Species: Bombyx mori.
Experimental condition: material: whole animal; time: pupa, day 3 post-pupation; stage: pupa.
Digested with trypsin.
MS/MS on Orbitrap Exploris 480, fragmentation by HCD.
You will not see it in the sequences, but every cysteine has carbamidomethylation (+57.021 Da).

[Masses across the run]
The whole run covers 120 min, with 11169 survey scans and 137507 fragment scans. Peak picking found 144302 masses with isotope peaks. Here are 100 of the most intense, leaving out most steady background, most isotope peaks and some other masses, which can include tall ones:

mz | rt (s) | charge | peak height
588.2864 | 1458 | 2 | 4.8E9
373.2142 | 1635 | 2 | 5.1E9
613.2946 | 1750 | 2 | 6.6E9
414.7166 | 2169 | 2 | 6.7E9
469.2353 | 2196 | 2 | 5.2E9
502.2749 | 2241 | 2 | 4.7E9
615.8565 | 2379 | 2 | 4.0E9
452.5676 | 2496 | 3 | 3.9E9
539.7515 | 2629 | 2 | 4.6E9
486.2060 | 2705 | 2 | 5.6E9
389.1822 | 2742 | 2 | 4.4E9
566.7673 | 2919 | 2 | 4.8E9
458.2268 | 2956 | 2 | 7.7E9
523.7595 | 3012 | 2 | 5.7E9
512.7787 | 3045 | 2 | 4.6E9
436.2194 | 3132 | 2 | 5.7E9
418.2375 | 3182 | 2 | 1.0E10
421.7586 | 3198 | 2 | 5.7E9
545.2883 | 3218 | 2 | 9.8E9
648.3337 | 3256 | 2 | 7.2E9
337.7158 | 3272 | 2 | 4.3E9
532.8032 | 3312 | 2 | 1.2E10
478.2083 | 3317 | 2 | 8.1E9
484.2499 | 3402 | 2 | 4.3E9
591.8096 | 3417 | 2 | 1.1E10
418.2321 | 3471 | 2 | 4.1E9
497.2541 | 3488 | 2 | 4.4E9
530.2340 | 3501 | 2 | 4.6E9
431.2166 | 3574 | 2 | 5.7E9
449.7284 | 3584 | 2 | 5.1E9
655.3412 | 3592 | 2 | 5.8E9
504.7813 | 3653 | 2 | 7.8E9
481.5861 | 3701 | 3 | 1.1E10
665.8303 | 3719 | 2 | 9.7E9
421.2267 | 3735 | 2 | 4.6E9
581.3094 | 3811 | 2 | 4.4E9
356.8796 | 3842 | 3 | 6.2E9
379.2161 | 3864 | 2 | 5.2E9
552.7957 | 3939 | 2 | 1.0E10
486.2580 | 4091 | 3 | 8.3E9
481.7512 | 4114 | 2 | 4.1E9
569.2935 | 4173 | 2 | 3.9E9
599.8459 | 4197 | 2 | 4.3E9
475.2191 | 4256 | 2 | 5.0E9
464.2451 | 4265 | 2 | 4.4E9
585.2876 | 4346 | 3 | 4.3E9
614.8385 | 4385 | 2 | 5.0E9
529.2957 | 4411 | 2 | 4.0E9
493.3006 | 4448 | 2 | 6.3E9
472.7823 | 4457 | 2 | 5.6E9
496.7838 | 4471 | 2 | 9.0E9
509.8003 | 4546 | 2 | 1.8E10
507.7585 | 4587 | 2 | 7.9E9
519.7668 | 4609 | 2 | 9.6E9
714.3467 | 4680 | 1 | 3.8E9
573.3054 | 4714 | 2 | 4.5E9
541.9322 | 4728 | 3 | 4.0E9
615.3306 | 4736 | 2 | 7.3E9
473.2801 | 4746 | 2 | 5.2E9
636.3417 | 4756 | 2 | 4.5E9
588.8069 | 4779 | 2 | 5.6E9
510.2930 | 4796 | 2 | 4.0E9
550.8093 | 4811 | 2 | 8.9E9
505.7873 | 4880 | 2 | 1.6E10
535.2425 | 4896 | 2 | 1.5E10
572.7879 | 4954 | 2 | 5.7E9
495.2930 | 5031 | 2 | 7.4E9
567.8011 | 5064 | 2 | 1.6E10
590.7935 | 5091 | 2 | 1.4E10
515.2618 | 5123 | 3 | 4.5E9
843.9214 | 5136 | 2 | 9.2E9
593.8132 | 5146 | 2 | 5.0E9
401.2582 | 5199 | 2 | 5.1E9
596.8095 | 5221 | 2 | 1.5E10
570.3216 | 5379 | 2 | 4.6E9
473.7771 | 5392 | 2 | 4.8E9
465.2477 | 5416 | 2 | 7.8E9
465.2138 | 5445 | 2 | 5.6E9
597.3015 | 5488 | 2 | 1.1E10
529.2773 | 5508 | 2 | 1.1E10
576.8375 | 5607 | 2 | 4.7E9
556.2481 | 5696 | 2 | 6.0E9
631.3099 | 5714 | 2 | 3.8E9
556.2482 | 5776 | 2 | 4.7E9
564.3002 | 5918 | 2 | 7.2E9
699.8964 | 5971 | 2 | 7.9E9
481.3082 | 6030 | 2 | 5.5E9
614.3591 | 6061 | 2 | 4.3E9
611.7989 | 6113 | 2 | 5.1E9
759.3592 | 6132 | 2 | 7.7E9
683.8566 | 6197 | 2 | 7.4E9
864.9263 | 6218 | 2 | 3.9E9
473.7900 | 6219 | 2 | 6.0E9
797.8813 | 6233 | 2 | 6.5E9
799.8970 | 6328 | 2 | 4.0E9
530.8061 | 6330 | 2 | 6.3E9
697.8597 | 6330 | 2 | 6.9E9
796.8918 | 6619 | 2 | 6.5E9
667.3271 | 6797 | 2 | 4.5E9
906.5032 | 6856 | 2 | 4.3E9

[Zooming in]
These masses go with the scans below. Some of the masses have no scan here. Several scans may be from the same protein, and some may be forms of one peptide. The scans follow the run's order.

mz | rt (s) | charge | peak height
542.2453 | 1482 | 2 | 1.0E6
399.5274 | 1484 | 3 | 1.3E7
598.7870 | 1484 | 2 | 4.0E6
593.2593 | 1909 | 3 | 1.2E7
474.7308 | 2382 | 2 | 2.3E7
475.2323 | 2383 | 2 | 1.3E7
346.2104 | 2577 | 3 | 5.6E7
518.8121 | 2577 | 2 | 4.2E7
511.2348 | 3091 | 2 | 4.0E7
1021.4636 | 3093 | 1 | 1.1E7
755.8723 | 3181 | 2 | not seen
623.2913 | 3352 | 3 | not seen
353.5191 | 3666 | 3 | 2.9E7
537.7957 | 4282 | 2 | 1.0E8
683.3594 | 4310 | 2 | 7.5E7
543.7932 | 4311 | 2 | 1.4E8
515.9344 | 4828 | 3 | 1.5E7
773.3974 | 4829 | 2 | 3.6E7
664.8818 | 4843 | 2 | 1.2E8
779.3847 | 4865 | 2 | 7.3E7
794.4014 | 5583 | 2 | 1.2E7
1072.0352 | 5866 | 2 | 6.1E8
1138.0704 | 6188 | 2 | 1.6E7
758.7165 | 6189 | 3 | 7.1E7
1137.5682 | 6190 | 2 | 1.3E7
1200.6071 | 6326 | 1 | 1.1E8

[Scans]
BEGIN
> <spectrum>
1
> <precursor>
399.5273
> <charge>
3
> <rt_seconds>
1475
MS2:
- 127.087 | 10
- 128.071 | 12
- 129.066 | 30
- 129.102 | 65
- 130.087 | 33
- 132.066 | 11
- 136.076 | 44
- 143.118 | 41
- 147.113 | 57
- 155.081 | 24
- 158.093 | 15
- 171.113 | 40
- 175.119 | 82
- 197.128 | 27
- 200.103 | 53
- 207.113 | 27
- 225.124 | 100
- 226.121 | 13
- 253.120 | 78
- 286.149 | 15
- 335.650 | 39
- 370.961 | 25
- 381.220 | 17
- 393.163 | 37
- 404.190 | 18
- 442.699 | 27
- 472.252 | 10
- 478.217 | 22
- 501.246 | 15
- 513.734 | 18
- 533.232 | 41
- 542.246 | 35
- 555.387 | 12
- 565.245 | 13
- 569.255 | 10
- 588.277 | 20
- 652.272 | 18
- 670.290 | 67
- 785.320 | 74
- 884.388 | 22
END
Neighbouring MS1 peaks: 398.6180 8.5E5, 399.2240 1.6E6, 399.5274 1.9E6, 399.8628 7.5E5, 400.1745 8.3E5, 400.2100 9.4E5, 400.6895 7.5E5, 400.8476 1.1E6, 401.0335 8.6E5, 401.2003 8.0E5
Putative IDs:
1. LGAAVDHENDR [0.99]
Source protein: Microvitellogenin-like (A0A8R2R0U4)
Annotation:
mz,ion
175.119,y1
404.190,y3
533.232,y4
670.290,y5
335.650,y5 2+
785.320,y6
393.163,y6 2+
884.388,y7
442.699,y7 2+
478.217,y8 2+
513.734,y9 2+
542.246,y10 2+
171.113,b2
158.093,y1-NH3
143.118,a2
129.066,int(GA)
200.103,int(GAA)

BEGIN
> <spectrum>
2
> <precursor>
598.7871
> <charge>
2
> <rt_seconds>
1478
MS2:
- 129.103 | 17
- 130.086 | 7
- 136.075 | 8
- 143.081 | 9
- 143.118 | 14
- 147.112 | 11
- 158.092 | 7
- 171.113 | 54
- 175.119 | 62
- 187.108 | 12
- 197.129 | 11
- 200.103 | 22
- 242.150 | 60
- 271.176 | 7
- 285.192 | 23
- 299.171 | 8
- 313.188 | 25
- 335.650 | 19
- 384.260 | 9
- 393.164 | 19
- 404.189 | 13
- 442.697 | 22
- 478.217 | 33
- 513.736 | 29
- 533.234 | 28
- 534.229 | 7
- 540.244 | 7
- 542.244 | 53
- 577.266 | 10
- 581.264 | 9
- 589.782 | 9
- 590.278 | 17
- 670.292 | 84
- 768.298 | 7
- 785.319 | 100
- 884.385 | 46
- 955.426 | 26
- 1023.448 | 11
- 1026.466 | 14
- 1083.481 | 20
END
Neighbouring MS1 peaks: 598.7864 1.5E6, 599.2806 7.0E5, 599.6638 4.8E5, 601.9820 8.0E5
The same neutral mass as scan 1, at another charge and at about the same time. The peaks in common include scan 1's y5 2+, y6, y6 2+, y7, y7 2+, y8 2+, y9 2+ and y10 2+.
Putative IDs:
1. LGAAVDHENDR [0.99]
Source protein: Microvitellogenin-like (A0A8R2R0U4)
Annotation:
mz,ion
175.119,y1
404.189,y3
533.234,y4
670.292,y5
335.650,y5 2+
785.319,y6
393.164,y6 2+
884.385,y7
442.697,y7 2+
955.426,y8
478.217,y8 2+
1026.466,y9
513.736,y9 2+
1083.481,y10
542.244,y10 2+
171.113,b2
242.150,b3
313.188,b4
158.092,y1-NH3
768.298,y6-NH3
143.118,a2
285.192,a4
589.782,precursor-H2O 2+
590.278,precursor-NH3 2+
143.081,int(AA)
200.103,int(GAA)
299.171,int(GAAV)

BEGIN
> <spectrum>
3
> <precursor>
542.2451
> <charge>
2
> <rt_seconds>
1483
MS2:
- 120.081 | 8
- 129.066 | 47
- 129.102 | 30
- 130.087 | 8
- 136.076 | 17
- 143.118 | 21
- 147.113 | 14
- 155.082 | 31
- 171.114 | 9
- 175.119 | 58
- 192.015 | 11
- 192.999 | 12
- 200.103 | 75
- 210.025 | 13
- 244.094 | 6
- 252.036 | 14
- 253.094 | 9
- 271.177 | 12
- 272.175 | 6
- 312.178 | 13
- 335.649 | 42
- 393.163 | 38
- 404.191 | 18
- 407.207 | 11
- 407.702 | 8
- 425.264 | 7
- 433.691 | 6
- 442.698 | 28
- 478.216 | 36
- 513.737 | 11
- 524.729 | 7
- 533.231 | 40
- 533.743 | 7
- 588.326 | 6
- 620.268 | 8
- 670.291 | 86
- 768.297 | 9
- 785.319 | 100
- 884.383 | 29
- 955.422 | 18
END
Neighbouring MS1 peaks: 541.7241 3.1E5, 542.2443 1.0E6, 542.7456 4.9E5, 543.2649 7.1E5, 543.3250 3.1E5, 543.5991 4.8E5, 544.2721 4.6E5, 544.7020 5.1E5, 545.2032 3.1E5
Against scan 2, this peptide measures about 113.08 Da lighter. The two peak together, so the shorter may have broken off the longer in the ion source. Shared peaks include that scan's y5 2+, y6, y6 2+, y7, y7 2+, y8, y8 2+ and y9 2+. Shifted by that mass: that scan's b3 to 129.066 (b2 here), b4 to 200.103 (b3 here).
Putative IDs:
1. GAAVDHENDR [0.99]
Source protein: Microvitellogenin-like (A0A8R2R0U4)
Annotation:
mz,ion
175.119,y1
404.191,y3
533.231,y4
670.291,y5
335.649,y5 2+
785.319,y6
393.163,y6 2+
884.383,y7
442.698,y7 2+
955.422,y8
478.216,y8 2+
513.737,y9 2+
129.066,b2
200.103,b3
768.297,y6-NH3
433.691,y7-H2O 2+
143.118,int(AV-CO)
171.114,int(AV)
244.094,int(EN)
253.094,int(DH)

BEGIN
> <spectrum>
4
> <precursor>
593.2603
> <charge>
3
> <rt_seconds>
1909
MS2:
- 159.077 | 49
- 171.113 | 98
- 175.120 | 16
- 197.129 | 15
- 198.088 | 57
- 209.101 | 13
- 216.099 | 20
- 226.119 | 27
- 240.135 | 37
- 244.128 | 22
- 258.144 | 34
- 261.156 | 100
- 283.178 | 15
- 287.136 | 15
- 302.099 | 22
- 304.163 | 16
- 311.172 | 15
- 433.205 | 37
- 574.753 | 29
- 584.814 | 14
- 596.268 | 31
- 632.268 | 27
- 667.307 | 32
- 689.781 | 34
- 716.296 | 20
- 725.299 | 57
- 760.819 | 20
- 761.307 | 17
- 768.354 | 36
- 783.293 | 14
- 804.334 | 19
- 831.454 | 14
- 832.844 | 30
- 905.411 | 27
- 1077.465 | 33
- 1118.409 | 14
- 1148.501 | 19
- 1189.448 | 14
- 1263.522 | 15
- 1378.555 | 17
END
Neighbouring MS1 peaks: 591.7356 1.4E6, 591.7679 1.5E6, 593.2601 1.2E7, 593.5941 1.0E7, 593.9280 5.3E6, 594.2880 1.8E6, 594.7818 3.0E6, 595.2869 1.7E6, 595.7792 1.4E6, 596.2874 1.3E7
Putative IDs:
1. LGSAADDAGDHTAYGDNK [0.99]
Source protein: Microvitellogenin-like (A0A8R2R0U4)
Annotation:
mz,ion
261.156,y2
433.205,y4
596.268,y5
667.307,y6
768.354,y7
905.411,y8
1077.465,y10
1148.501,y11
574.753,y11 2+
1263.522,y12
632.268,y12 2+
1378.555,y13
689.781,y13 2+
725.299,y14 2+
760.819,y15 2+
804.334,y16 2+
832.844,y17 2+
171.113,b2
258.144,b3
244.128,y2-NH3
716.296,y14-H2O 2+
240.135,b3-H2O
311.172,b4-H2O
159.077,int(SA)
198.088,int(GSA-H2O)
216.099,int(GSA)
287.136,int(GSAA)
302.099,int(ADD)

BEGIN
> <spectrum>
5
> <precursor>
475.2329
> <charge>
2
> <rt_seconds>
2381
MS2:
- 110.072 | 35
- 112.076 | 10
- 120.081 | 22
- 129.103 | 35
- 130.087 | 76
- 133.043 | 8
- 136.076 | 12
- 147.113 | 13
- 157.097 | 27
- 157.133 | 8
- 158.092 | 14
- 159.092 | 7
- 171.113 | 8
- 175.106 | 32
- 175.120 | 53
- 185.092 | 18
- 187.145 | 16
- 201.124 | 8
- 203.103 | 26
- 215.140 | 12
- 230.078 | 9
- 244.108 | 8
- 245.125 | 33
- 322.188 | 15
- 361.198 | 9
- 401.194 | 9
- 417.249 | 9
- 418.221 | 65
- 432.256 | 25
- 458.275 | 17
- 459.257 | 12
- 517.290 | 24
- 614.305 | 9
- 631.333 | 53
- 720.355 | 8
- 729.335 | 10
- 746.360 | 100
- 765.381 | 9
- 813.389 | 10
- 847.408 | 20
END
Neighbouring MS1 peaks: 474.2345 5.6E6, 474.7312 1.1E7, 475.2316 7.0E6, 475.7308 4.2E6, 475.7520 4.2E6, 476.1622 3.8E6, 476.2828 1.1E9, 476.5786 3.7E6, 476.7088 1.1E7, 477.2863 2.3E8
Putative IDs:
1. TTDNVGWR selected as M+1 [0.99]
Source protein: Microvitellogenin-like (A0A8R2R0U4)
Annotation:
mz,ion
175.120,y1
361.198,y2
418.221,y3
517.290,y4
631.333,y5
746.360,y6
847.408,y7
203.103,b2
158.092,y1-NH3
401.194,y3-NH3
614.305,y5-NH3
729.335,y6-NH3
185.092,b2-H2O
175.106,a2
129.103,int(VG-CO)
157.097,int(VG)
230.078,int(DN)
244.108,int(GW)
159.092,Imm-W

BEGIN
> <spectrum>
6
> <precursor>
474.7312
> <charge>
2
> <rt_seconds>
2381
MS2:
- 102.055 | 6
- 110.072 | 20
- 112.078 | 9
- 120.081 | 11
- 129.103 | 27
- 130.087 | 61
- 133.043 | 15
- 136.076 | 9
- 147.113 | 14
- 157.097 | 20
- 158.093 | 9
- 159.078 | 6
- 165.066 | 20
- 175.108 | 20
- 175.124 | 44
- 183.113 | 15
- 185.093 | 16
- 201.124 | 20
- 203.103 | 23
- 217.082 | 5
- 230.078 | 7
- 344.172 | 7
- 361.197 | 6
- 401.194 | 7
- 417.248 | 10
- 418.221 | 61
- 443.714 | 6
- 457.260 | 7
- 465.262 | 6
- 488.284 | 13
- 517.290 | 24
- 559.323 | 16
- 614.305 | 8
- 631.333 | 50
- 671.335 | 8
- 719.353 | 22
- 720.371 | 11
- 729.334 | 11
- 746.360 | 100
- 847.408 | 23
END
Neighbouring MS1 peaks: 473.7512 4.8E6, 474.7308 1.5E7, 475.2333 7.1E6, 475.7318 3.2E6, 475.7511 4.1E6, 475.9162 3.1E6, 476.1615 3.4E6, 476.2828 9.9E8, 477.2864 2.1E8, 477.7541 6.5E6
Putative IDs:
1. TTDNVGWR [0.99]
Source protein: Microvitellogenin-like (A0A8R2R0U4)
Annotation:
mz,ion
361.197,y2
418.221,y3
517.290,y4
631.333,y5
746.360,y6
847.408,y7
203.103,b2
158.093,y1-NH3
344.172,y2-NH3
401.194,y3-NH3
614.305,y5-NH3
729.334,y6-NH3
185.093,b2-H2O
175.108,a2
129.103,int(VG-CO)
157.097,int(VG)
217.082,int(TD)
230.078,int(DN)

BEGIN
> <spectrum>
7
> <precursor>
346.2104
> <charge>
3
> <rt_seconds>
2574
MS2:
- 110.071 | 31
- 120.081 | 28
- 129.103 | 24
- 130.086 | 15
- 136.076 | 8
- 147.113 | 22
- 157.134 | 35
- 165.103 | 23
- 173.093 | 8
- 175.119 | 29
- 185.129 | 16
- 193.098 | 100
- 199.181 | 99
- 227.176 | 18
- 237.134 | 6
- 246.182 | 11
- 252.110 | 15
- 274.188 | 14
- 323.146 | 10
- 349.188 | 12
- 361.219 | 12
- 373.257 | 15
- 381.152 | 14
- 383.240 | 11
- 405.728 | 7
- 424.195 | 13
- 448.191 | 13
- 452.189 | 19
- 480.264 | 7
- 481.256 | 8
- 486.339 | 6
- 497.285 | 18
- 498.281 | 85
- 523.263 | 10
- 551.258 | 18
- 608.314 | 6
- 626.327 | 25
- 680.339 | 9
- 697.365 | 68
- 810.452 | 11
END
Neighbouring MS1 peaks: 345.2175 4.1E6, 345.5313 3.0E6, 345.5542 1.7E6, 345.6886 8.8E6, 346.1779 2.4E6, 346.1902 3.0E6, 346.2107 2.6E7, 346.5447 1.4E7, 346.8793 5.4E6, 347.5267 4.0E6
Putative IDs:
1. LILAENHVK [0.99]
Source protein: Microvitellogenin-like (A0A8R2R0U4)
Annotation:
mz,ion
147.113,y1
246.182,y2
383.240,y3
497.285,y4
626.327,y5
697.365,y6
349.188,y6 2+
810.452,y7
405.728,y7 2+
227.176,b2
129.103,y1-H2O
130.086,y1-NH3
608.314,y5-H2O
680.339,y6-NH3
199.181,a2
157.134,int(LA-CO)
185.129,int(LA)
237.134,int(HV)
381.152,int(ENH)
452.189,int(AENH)
110.071,Imm-H
Probably co-isolated: GHGAPELVVR (3+, m/z 345.53): y1 175.119, b3 252.110, y2 274.188, b4 323.146, y3 373.257, y4 486.339

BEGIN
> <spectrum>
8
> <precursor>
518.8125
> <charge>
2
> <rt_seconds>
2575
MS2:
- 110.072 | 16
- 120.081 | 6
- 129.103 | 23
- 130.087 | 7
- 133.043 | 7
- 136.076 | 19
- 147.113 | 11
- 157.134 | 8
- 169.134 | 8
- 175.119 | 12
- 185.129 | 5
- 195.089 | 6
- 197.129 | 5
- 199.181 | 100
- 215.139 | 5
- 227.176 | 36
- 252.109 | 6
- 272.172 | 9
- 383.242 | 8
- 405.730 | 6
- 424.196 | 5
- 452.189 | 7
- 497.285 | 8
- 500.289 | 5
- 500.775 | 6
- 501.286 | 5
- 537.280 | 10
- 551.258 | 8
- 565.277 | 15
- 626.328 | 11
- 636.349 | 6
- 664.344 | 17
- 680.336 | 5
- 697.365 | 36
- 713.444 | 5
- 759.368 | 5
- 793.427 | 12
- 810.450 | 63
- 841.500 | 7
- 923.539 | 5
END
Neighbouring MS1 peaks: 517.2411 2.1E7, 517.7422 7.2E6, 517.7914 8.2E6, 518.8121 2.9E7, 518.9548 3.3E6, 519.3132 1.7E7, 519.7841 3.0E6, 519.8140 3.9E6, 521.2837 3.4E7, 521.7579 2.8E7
Same neutral mass as scan 7, in a different charge state and at about the same time. Shared peaks include scan 7's b2, y1, y3, y4, y5, y6, y7 and y7 2+.
Putative IDs:
1. LILAENHVK [0.99]
Source protein: Microvitellogenin-like (A0A8R2R0U4)
Annotation:
mz,ion
147.113,y1
383.242,y3
497.285,y4
626.328,y5
697.365,y6
810.450,y7
405.730,y7 2+
923.539,y8
227.176,b2
129.103,y1-H2O
130.087,y1-NH3
680.336,y6-NH3
793.427,y7-NH3
199.181,a2
157.134,int(LA-CO)
185.129,int(LA)
252.109,int(NH)
452.189,int(AENH)
110.072,Imm-H

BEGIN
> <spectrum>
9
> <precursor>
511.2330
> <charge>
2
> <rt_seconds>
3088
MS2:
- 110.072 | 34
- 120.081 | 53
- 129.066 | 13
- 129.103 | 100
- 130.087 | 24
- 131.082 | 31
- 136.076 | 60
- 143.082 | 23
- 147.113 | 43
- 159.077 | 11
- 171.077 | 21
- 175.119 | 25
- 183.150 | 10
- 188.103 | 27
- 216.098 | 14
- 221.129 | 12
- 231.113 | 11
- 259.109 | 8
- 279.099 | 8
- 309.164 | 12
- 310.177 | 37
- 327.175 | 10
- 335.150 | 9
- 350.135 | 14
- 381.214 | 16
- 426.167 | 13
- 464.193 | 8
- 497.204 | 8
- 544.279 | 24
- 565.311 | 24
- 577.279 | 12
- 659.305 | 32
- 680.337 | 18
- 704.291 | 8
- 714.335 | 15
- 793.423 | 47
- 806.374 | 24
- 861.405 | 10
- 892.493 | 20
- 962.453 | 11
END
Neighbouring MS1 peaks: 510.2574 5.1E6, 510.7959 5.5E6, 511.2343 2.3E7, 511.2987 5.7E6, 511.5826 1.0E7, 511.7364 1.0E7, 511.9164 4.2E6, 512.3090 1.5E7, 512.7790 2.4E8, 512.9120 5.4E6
Putative IDs:
1. NTFDYAYK [0.90]
Source protein: Microvitellogenin-like (A0A8R2R0U4)
Annotation:
mz,ion
147.113,y1
310.177,y2
381.214,y3
544.279,y4
659.305,y5
806.374,y6
216.098,b2
129.103,y1-H2O
130.087,y1-NH3
188.103,a2
350.135,int(DYA)
426.167,int(FDY)
497.204,int(FDYA)
120.081,Imm-F
136.076,Imm-Y

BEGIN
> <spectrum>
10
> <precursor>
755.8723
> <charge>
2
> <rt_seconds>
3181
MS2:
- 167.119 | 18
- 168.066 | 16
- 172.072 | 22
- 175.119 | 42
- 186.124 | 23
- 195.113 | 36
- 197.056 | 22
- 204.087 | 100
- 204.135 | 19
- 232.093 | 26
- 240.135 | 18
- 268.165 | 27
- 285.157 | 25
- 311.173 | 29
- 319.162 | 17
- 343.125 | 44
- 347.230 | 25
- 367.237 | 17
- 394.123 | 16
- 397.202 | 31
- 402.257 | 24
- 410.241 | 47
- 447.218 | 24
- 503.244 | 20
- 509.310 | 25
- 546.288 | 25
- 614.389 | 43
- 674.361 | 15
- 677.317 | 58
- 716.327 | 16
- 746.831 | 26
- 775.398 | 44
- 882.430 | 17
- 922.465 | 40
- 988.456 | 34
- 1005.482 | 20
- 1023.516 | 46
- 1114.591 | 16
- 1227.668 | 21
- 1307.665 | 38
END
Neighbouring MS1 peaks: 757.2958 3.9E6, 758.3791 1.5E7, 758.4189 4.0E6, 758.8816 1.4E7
Putative IDs: not identified

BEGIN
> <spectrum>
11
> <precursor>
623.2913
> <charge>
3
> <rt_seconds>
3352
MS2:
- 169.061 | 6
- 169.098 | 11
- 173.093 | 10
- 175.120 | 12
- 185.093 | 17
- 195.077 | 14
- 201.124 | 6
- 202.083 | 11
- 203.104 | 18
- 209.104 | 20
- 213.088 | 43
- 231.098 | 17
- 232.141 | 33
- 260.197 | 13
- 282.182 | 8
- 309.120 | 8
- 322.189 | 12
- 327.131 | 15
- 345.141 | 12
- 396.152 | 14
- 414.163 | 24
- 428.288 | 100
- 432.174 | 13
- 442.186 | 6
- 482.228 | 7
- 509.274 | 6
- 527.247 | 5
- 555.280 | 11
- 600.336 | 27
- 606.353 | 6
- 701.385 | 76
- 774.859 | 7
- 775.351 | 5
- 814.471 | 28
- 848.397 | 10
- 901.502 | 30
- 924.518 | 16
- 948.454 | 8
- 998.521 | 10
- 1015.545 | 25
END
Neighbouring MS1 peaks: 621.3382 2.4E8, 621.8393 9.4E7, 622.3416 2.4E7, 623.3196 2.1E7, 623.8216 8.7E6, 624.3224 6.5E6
Putative IDs:
1. TAFGDANDKTTDNVGWR [0.90]
Source protein: Microvitellogenin-like (A0A8R2R0U4)
Annotation:
mz,ion
175.120,y1
948.454,y8
774.859,y14 2+
848.397,y15 2+
173.093,b2

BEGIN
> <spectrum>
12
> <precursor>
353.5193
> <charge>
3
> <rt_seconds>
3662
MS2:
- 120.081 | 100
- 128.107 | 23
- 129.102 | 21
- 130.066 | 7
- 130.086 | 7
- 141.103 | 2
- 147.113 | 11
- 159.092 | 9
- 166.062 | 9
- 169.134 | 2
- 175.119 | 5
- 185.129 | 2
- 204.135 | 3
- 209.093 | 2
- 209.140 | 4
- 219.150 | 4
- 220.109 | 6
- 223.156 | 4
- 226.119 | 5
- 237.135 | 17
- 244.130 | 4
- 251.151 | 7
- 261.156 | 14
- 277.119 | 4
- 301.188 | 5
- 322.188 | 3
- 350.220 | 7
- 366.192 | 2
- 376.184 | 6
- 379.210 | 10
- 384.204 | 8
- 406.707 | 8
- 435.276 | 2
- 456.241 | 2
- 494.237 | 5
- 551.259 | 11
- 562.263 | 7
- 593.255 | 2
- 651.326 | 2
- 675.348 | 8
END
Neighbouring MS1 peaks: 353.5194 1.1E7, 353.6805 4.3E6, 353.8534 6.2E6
Putative IDs:
1. FVHLWDNK [0.99]
Source protein: Microvitellogenin-like (A0A8R2R0U4)
Annotation:
mz,ion
147.113,y1
261.156,y2
376.184,y3
562.263,y4
675.348,y5
406.707,y6 2+
456.241,y7 2+
384.204,b3
129.102,y1-H2O
130.086,y1-NH3
244.130,y2-NH3
366.192,b3-H2O
219.150,a2
209.140,int(VH-CO)
223.156,int(HL-CO)
237.135,int(VH)
251.151,int(HL)
350.220,int(VHL)
120.081,Imm-F
159.092,Imm-W

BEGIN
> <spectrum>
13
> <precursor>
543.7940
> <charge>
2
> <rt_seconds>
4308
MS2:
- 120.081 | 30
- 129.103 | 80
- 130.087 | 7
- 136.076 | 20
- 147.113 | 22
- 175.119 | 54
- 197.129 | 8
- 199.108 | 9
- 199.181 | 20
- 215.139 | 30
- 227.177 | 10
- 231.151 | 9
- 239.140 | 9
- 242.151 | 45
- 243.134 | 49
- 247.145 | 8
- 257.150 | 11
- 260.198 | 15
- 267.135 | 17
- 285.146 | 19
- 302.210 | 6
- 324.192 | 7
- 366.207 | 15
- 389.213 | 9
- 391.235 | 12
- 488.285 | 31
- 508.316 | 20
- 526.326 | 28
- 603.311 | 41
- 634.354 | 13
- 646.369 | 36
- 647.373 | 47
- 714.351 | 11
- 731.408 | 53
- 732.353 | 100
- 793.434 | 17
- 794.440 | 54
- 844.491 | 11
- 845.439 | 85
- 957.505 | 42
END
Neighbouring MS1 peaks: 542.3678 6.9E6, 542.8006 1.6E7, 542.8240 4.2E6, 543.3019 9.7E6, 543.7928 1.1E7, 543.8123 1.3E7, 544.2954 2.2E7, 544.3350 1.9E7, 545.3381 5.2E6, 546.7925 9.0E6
Putative IDs:
1. GAIIEDVVDR [0.99]
Source protein: Microvitellogenin-like (A0A8R2R0U4)
Annotation:
mz,ion
175.119,y1
389.213,y3
488.285,y4
603.311,y5
732.353,y6
845.439,y7
242.151,b3

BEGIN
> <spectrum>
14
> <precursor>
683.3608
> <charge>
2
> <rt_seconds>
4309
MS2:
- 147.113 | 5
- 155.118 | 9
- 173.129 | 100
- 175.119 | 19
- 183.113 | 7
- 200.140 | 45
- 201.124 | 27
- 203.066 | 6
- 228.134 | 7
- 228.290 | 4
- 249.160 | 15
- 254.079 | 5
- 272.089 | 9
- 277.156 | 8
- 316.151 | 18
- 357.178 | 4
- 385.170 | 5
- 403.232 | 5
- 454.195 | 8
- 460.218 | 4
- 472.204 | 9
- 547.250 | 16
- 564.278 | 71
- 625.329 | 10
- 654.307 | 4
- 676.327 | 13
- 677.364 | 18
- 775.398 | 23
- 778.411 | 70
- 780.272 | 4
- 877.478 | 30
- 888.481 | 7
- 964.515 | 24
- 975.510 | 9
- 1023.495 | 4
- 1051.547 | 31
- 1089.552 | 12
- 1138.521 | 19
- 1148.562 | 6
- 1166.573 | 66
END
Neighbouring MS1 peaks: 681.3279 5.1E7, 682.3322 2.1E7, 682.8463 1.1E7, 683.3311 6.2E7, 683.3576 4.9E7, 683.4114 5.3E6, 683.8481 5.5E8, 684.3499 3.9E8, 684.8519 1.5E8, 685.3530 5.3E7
Putative IDs:
1. LYNSIVTGDIDR [0.90]
Source protein: Microvitellogenin-like (A0A8R2R0U4)
Annotation:
mz,ion
175.119,y1
403.232,y3
676.327,y6
775.398,y7
888.481,y8
975.510,y9
1089.552,y10
277.156,b2
460.218,b4-H2O
249.160,a2
Probably co-isolated: SIDSSVTIPYER (2+, m/z 683.85): b2 201.124, b3 316.151, y4 564.278, y5 677.364, y6 778.411, y7 877.478, y8 964.515, y9 1051.547, y10 1166.573

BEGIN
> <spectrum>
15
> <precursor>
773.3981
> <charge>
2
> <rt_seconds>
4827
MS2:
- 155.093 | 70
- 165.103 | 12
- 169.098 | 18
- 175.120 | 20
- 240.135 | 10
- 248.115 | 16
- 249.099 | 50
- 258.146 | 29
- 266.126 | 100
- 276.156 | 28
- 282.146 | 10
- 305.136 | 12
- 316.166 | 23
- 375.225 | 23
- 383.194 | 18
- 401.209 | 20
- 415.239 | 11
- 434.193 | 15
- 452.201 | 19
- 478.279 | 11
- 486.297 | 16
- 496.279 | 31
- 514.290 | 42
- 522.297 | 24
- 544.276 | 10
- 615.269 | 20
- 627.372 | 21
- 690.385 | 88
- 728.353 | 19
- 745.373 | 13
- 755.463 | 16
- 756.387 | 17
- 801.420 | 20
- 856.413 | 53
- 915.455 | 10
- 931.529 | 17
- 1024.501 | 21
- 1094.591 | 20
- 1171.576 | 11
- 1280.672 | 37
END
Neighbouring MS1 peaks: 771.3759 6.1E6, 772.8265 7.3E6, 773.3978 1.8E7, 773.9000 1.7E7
Putative IDs:
1. HQWYLQPAFVEK [0.99]
Source protein: Microvitellogenin-like (A0A8R2R0U4)
Annotation:
mz,ion
276.156,y2
375.225,y3
522.297,y4
690.385,y6
931.529,y8
1094.591,y9
1280.672,y10
266.126,b2
452.201,b3
615.269,b4
728.353,b5
856.413,b6
1024.501,b8
1171.576,b9
258.146,y2-H2O
801.420,y7-NH3
401.209,y7-NH3 2+
248.115,b2-H2O
249.099,b2-NH3
434.193,b3-H2O
169.098,int(PA)
316.166,int(PAF)
544.276,int(PAFVE)

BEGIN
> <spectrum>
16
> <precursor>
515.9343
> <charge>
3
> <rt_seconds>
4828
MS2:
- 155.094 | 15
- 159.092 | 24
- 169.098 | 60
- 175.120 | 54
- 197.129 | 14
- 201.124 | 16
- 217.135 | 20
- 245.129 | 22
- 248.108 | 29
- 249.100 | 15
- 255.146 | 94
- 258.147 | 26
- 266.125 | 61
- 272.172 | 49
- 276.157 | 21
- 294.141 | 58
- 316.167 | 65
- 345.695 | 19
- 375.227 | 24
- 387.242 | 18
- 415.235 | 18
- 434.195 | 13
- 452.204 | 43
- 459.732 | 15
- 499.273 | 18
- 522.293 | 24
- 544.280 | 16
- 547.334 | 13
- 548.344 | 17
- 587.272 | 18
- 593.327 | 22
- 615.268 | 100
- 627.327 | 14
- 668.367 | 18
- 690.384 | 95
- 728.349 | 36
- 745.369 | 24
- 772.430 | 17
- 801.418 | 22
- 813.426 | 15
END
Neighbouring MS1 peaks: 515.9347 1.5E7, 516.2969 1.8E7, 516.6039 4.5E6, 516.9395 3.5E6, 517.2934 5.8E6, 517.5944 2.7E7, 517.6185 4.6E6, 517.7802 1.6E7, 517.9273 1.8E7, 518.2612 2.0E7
Same neutral mass as scan 15, in a different charge state and at about the same time. The peaks in common include that scan's b2, b3, b4, b5, y2, y3, y4 and y6.
Putative IDs:
1. HQWYLQPAFVEK [0.99]
Source protein: Microvitellogenin-like (A0A8R2R0U4)
Annotation:
mz,ion
276.157,y2
375.227,y3
522.293,y4
593.327,y5
690.384,y6
345.695,y6 2+
266.125,b2
452.204,b3
615.268,b4
728.349,b5
258.147,y2-H2O
801.418,y7-NH3
249.100,b2-NH3
434.195,b3-H2O
587.272,a4
169.098,int(PA)
316.167,int(PAF)
415.235,int(PAFV)
544.280,int(PAFVE)
159.092,Imm-W

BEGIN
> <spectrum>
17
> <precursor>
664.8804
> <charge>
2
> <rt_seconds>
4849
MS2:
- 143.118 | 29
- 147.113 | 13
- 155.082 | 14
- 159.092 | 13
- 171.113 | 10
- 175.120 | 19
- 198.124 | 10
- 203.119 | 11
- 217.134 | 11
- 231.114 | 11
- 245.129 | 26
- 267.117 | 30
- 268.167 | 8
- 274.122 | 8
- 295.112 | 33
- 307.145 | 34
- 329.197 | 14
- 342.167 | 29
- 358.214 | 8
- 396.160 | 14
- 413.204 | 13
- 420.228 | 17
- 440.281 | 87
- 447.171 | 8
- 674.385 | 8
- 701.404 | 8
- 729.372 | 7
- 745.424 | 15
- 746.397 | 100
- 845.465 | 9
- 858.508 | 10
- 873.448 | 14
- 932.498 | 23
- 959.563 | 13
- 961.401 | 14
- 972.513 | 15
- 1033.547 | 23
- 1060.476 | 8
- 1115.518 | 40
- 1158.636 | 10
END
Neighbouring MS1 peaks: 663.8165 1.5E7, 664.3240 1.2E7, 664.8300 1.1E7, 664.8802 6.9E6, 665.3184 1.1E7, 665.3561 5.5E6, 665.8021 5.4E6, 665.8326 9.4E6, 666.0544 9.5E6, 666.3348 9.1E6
Putative IDs:
1. AVAQTLALEGLSR [0.99]
Source protein: Microvitellogenin-like (A0A8R2R0U4)
Annotation:
mz,ion
175.120,y1
674.385,y6
745.424,y7
858.508,y8
959.563,y9
171.113,b2
245.129,y2-NH3
358.214,y3-NH3
143.118,a2
Probably co-isolated: M(ox)FTSVPGVFGNR (2+, m/z 664.33): b2 295.112, b3 396.160, y7 746.397, y8 845.465, y9 932.498, y10 1033.547

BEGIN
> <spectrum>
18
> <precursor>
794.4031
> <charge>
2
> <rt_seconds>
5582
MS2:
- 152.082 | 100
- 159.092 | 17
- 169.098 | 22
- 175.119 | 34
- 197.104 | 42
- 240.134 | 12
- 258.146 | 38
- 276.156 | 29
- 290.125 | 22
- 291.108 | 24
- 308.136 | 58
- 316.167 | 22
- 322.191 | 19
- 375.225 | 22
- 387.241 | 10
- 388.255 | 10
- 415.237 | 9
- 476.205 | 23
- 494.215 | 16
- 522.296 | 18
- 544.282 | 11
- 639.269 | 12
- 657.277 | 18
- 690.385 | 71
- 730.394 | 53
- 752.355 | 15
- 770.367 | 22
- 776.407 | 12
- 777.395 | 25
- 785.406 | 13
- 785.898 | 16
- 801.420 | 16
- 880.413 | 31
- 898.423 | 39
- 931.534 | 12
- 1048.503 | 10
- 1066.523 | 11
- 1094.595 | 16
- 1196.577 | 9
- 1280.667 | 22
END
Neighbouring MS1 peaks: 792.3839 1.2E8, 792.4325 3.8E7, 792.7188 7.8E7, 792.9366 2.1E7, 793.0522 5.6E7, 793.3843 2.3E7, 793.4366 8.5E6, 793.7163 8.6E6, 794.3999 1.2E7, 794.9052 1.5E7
Compared with scan 15, the neutral mass is about 42.01 Da heavier. Recurring here: that scan's y2, y3, y4, y6, y8, y9 and y10. Shifted by that mass: that scan's b2 to 308.136, b3 to 494.215, b4 to 657.277, b5 to 770.367, b6 to 898.423.
Putative IDs:
1. (ac)-HQWYLQPAFVEK [0.85]
2. something unlisted [0.15]
Source protein: Microvitellogenin-like (A0A8R2R0U4)
Annotation:
mz,ion
276.156,y2
375.225,y3
522.296,y4
690.385,y6
931.534,y8
1094.595,y9
1280.667,y10
308.136,b2
494.215,b3
657.277,b4
770.367,b5
898.423,b6
1066.523,b8
258.146,y2-H2O
801.420,y7-NH3
290.125,b2-H2O
291.108,b2-NH3
476.205,b3-H2O
639.269,b4-H2O
752.355,b5-H2O
880.413,b6-H2O
1048.503,b8-H2O
152.082,a1
785.406,precursor-H2O 2+
785.898,precursor-NH3 2+
169.098,int(PA)
316.167,int(PAF)
415.237,int(PAFV)
544.282,int(PAFVE)
159.092,Imm-W

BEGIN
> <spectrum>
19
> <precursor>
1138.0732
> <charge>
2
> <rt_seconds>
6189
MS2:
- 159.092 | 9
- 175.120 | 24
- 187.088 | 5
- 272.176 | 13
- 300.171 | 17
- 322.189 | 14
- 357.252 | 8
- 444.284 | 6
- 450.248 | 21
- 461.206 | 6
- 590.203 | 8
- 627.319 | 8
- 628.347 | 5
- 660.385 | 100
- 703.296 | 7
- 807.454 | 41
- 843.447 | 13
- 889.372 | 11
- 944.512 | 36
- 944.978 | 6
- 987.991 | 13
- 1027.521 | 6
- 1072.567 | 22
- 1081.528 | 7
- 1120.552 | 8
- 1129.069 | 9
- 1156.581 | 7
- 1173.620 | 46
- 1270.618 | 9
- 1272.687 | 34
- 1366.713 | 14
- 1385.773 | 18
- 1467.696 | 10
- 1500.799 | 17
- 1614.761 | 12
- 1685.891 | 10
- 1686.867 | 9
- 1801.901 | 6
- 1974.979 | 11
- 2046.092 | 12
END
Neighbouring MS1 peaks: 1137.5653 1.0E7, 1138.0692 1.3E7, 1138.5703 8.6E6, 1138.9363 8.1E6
Putative IDs:
1. LWSSDGQDIVTQHFPIQFR selected as M+1 [0.99]
Source protein: Microvitellogenin-like (A0A8R2R0U4)
Annotation:
mz,ion
175.120,y1
322.189,y2
450.248,y3
660.385,y5
807.454,y6
944.512,y7
1072.567,y8
1173.620,y9
1272.687,y10
1385.773,y11
1500.799,y12
1685.891,y14
843.447,y14 2+
1974.979,y17
987.991,y17 2+
300.171,b2
889.372,b8
1467.696,b13
1614.761,b14
272.176,a2
1129.069,precursor-NH3 2+
159.092,Imm-W

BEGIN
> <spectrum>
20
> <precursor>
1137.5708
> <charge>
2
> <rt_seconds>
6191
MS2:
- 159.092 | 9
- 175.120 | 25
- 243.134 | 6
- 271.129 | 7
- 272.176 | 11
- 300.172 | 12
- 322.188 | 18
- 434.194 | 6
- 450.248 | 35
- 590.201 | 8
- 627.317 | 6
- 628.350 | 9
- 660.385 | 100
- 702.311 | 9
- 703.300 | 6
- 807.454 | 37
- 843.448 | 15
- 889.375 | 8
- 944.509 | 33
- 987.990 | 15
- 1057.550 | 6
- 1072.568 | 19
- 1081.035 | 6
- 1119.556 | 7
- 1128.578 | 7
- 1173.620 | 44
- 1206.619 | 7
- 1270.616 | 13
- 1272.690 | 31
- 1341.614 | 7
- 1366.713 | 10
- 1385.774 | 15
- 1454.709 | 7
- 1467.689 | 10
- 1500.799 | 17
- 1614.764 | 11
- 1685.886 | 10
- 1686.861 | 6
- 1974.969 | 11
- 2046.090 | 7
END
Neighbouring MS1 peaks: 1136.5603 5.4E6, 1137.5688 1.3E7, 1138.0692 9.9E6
Putative IDs:
1. LWSSDGQDIVTQHFPIQFR [0.99]
Source protein: Microvitellogenin-like (A0A8R2R0U4)
Annotation:
mz,ion
175.120,y1
322.188,y2
450.248,y3
660.385,y5
807.454,y6
944.509,y7
1072.568,y8
1173.620,y9
1272.690,y10
1385.774,y11
1500.799,y12
1685.886,y14
843.448,y14 2+
1974.969,y17
987.990,y17 2+
1081.035,y18 2+
300.172,b2
889.375,b8
1467.689,b13
1614.764,b14
272.176,a2
1128.578,precursor-H2O 2+
159.092,Imm-W

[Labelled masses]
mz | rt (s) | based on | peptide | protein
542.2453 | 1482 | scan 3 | GAAVDHENDR | Microvitellogenin-like (A0A8R2R0U4)
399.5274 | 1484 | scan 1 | LGAAVDHENDR | Microvitellogenin-like (A0A8R2R0U4)
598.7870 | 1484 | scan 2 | LGAAVDHENDR | Microvitellogenin-like (A0A8R2R0U4)
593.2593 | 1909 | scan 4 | LGSAADDAGDHTAYGDNK | Microvitellogenin-like (A0A8R2R0U4)
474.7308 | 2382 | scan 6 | TTDNVGWR | Microvitellogenin-like (A0A8R2R0U4)
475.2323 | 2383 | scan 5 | TTDNVGWR selected as M+1 | Microvitellogenin-like (A0A8R2R0U4)
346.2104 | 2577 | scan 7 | LILAENHVK | Microvitellogenin-like (A0A8R2R0U4)
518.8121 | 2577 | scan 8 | LILAENHVK | Microvitellogenin-like (A0A8R2R0U4)
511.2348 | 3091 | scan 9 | NTFDYAYK | Microvitellogenin-like (A0A8R2R0U4)
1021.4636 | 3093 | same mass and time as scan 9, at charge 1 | NTFDYAYK | Microvitellogenin-like (A0A8R2R0U4)
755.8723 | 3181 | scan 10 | unknown | -
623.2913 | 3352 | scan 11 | TAFGDANDKTTDNVGWR | Microvitellogenin-like (A0A8R2R0U4)
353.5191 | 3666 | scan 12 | FVHLWDNK | Microvitellogenin-like (A0A8R2R0U4)
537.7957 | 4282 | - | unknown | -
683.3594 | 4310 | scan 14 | LYNSIVTGDIDR | Microvitellogenin-like (A0A8R2R0U4)
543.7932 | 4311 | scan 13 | GAIIEDVVDR | Microvitellogenin-like (A0A8R2R0U4)
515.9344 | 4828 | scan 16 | HQWYLQPAFVEK | Microvitellogenin-like (A0A8R2R0U4)
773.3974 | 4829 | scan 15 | HQWYLQPAFVEK | Microvitellogenin-like (A0A8R2R0U4)
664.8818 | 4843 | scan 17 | AVAQTLALEGLSR | Microvitellogenin-like (A0A8R2R0U4)
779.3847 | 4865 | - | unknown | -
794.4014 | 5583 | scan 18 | (ac)-HQWYLQPAFVEK | Microvitellogenin-like (A0A8R2R0U4)
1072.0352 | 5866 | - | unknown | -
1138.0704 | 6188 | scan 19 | LWSSDGQDIVTQHFPIQFR selected as M+1 | Microvitellogenin-like (A0A8R2R0U4)
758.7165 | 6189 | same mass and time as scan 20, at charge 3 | LWSSDGQDIVTQHFPIQFR | Microvitellogenin-like (A0A8R2R0U4)
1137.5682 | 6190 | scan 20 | LWSSDGQDIVTQHFPIQFR | Microvitellogenin-like (A0A8R2R0U4)
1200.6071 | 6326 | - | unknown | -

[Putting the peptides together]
- Scans 1, 2, 3, 4, 5, 6, 7, 8, 9, 11, 12, 13, 14, 15, 16, 17, 18, 19 and 20: 13 peptides of Microvitellogenin-like (A0A8R2R0U4). These scans cover residues 37-71, 79-114, 126-161, 178-195 and 201-212 of its 262 residues.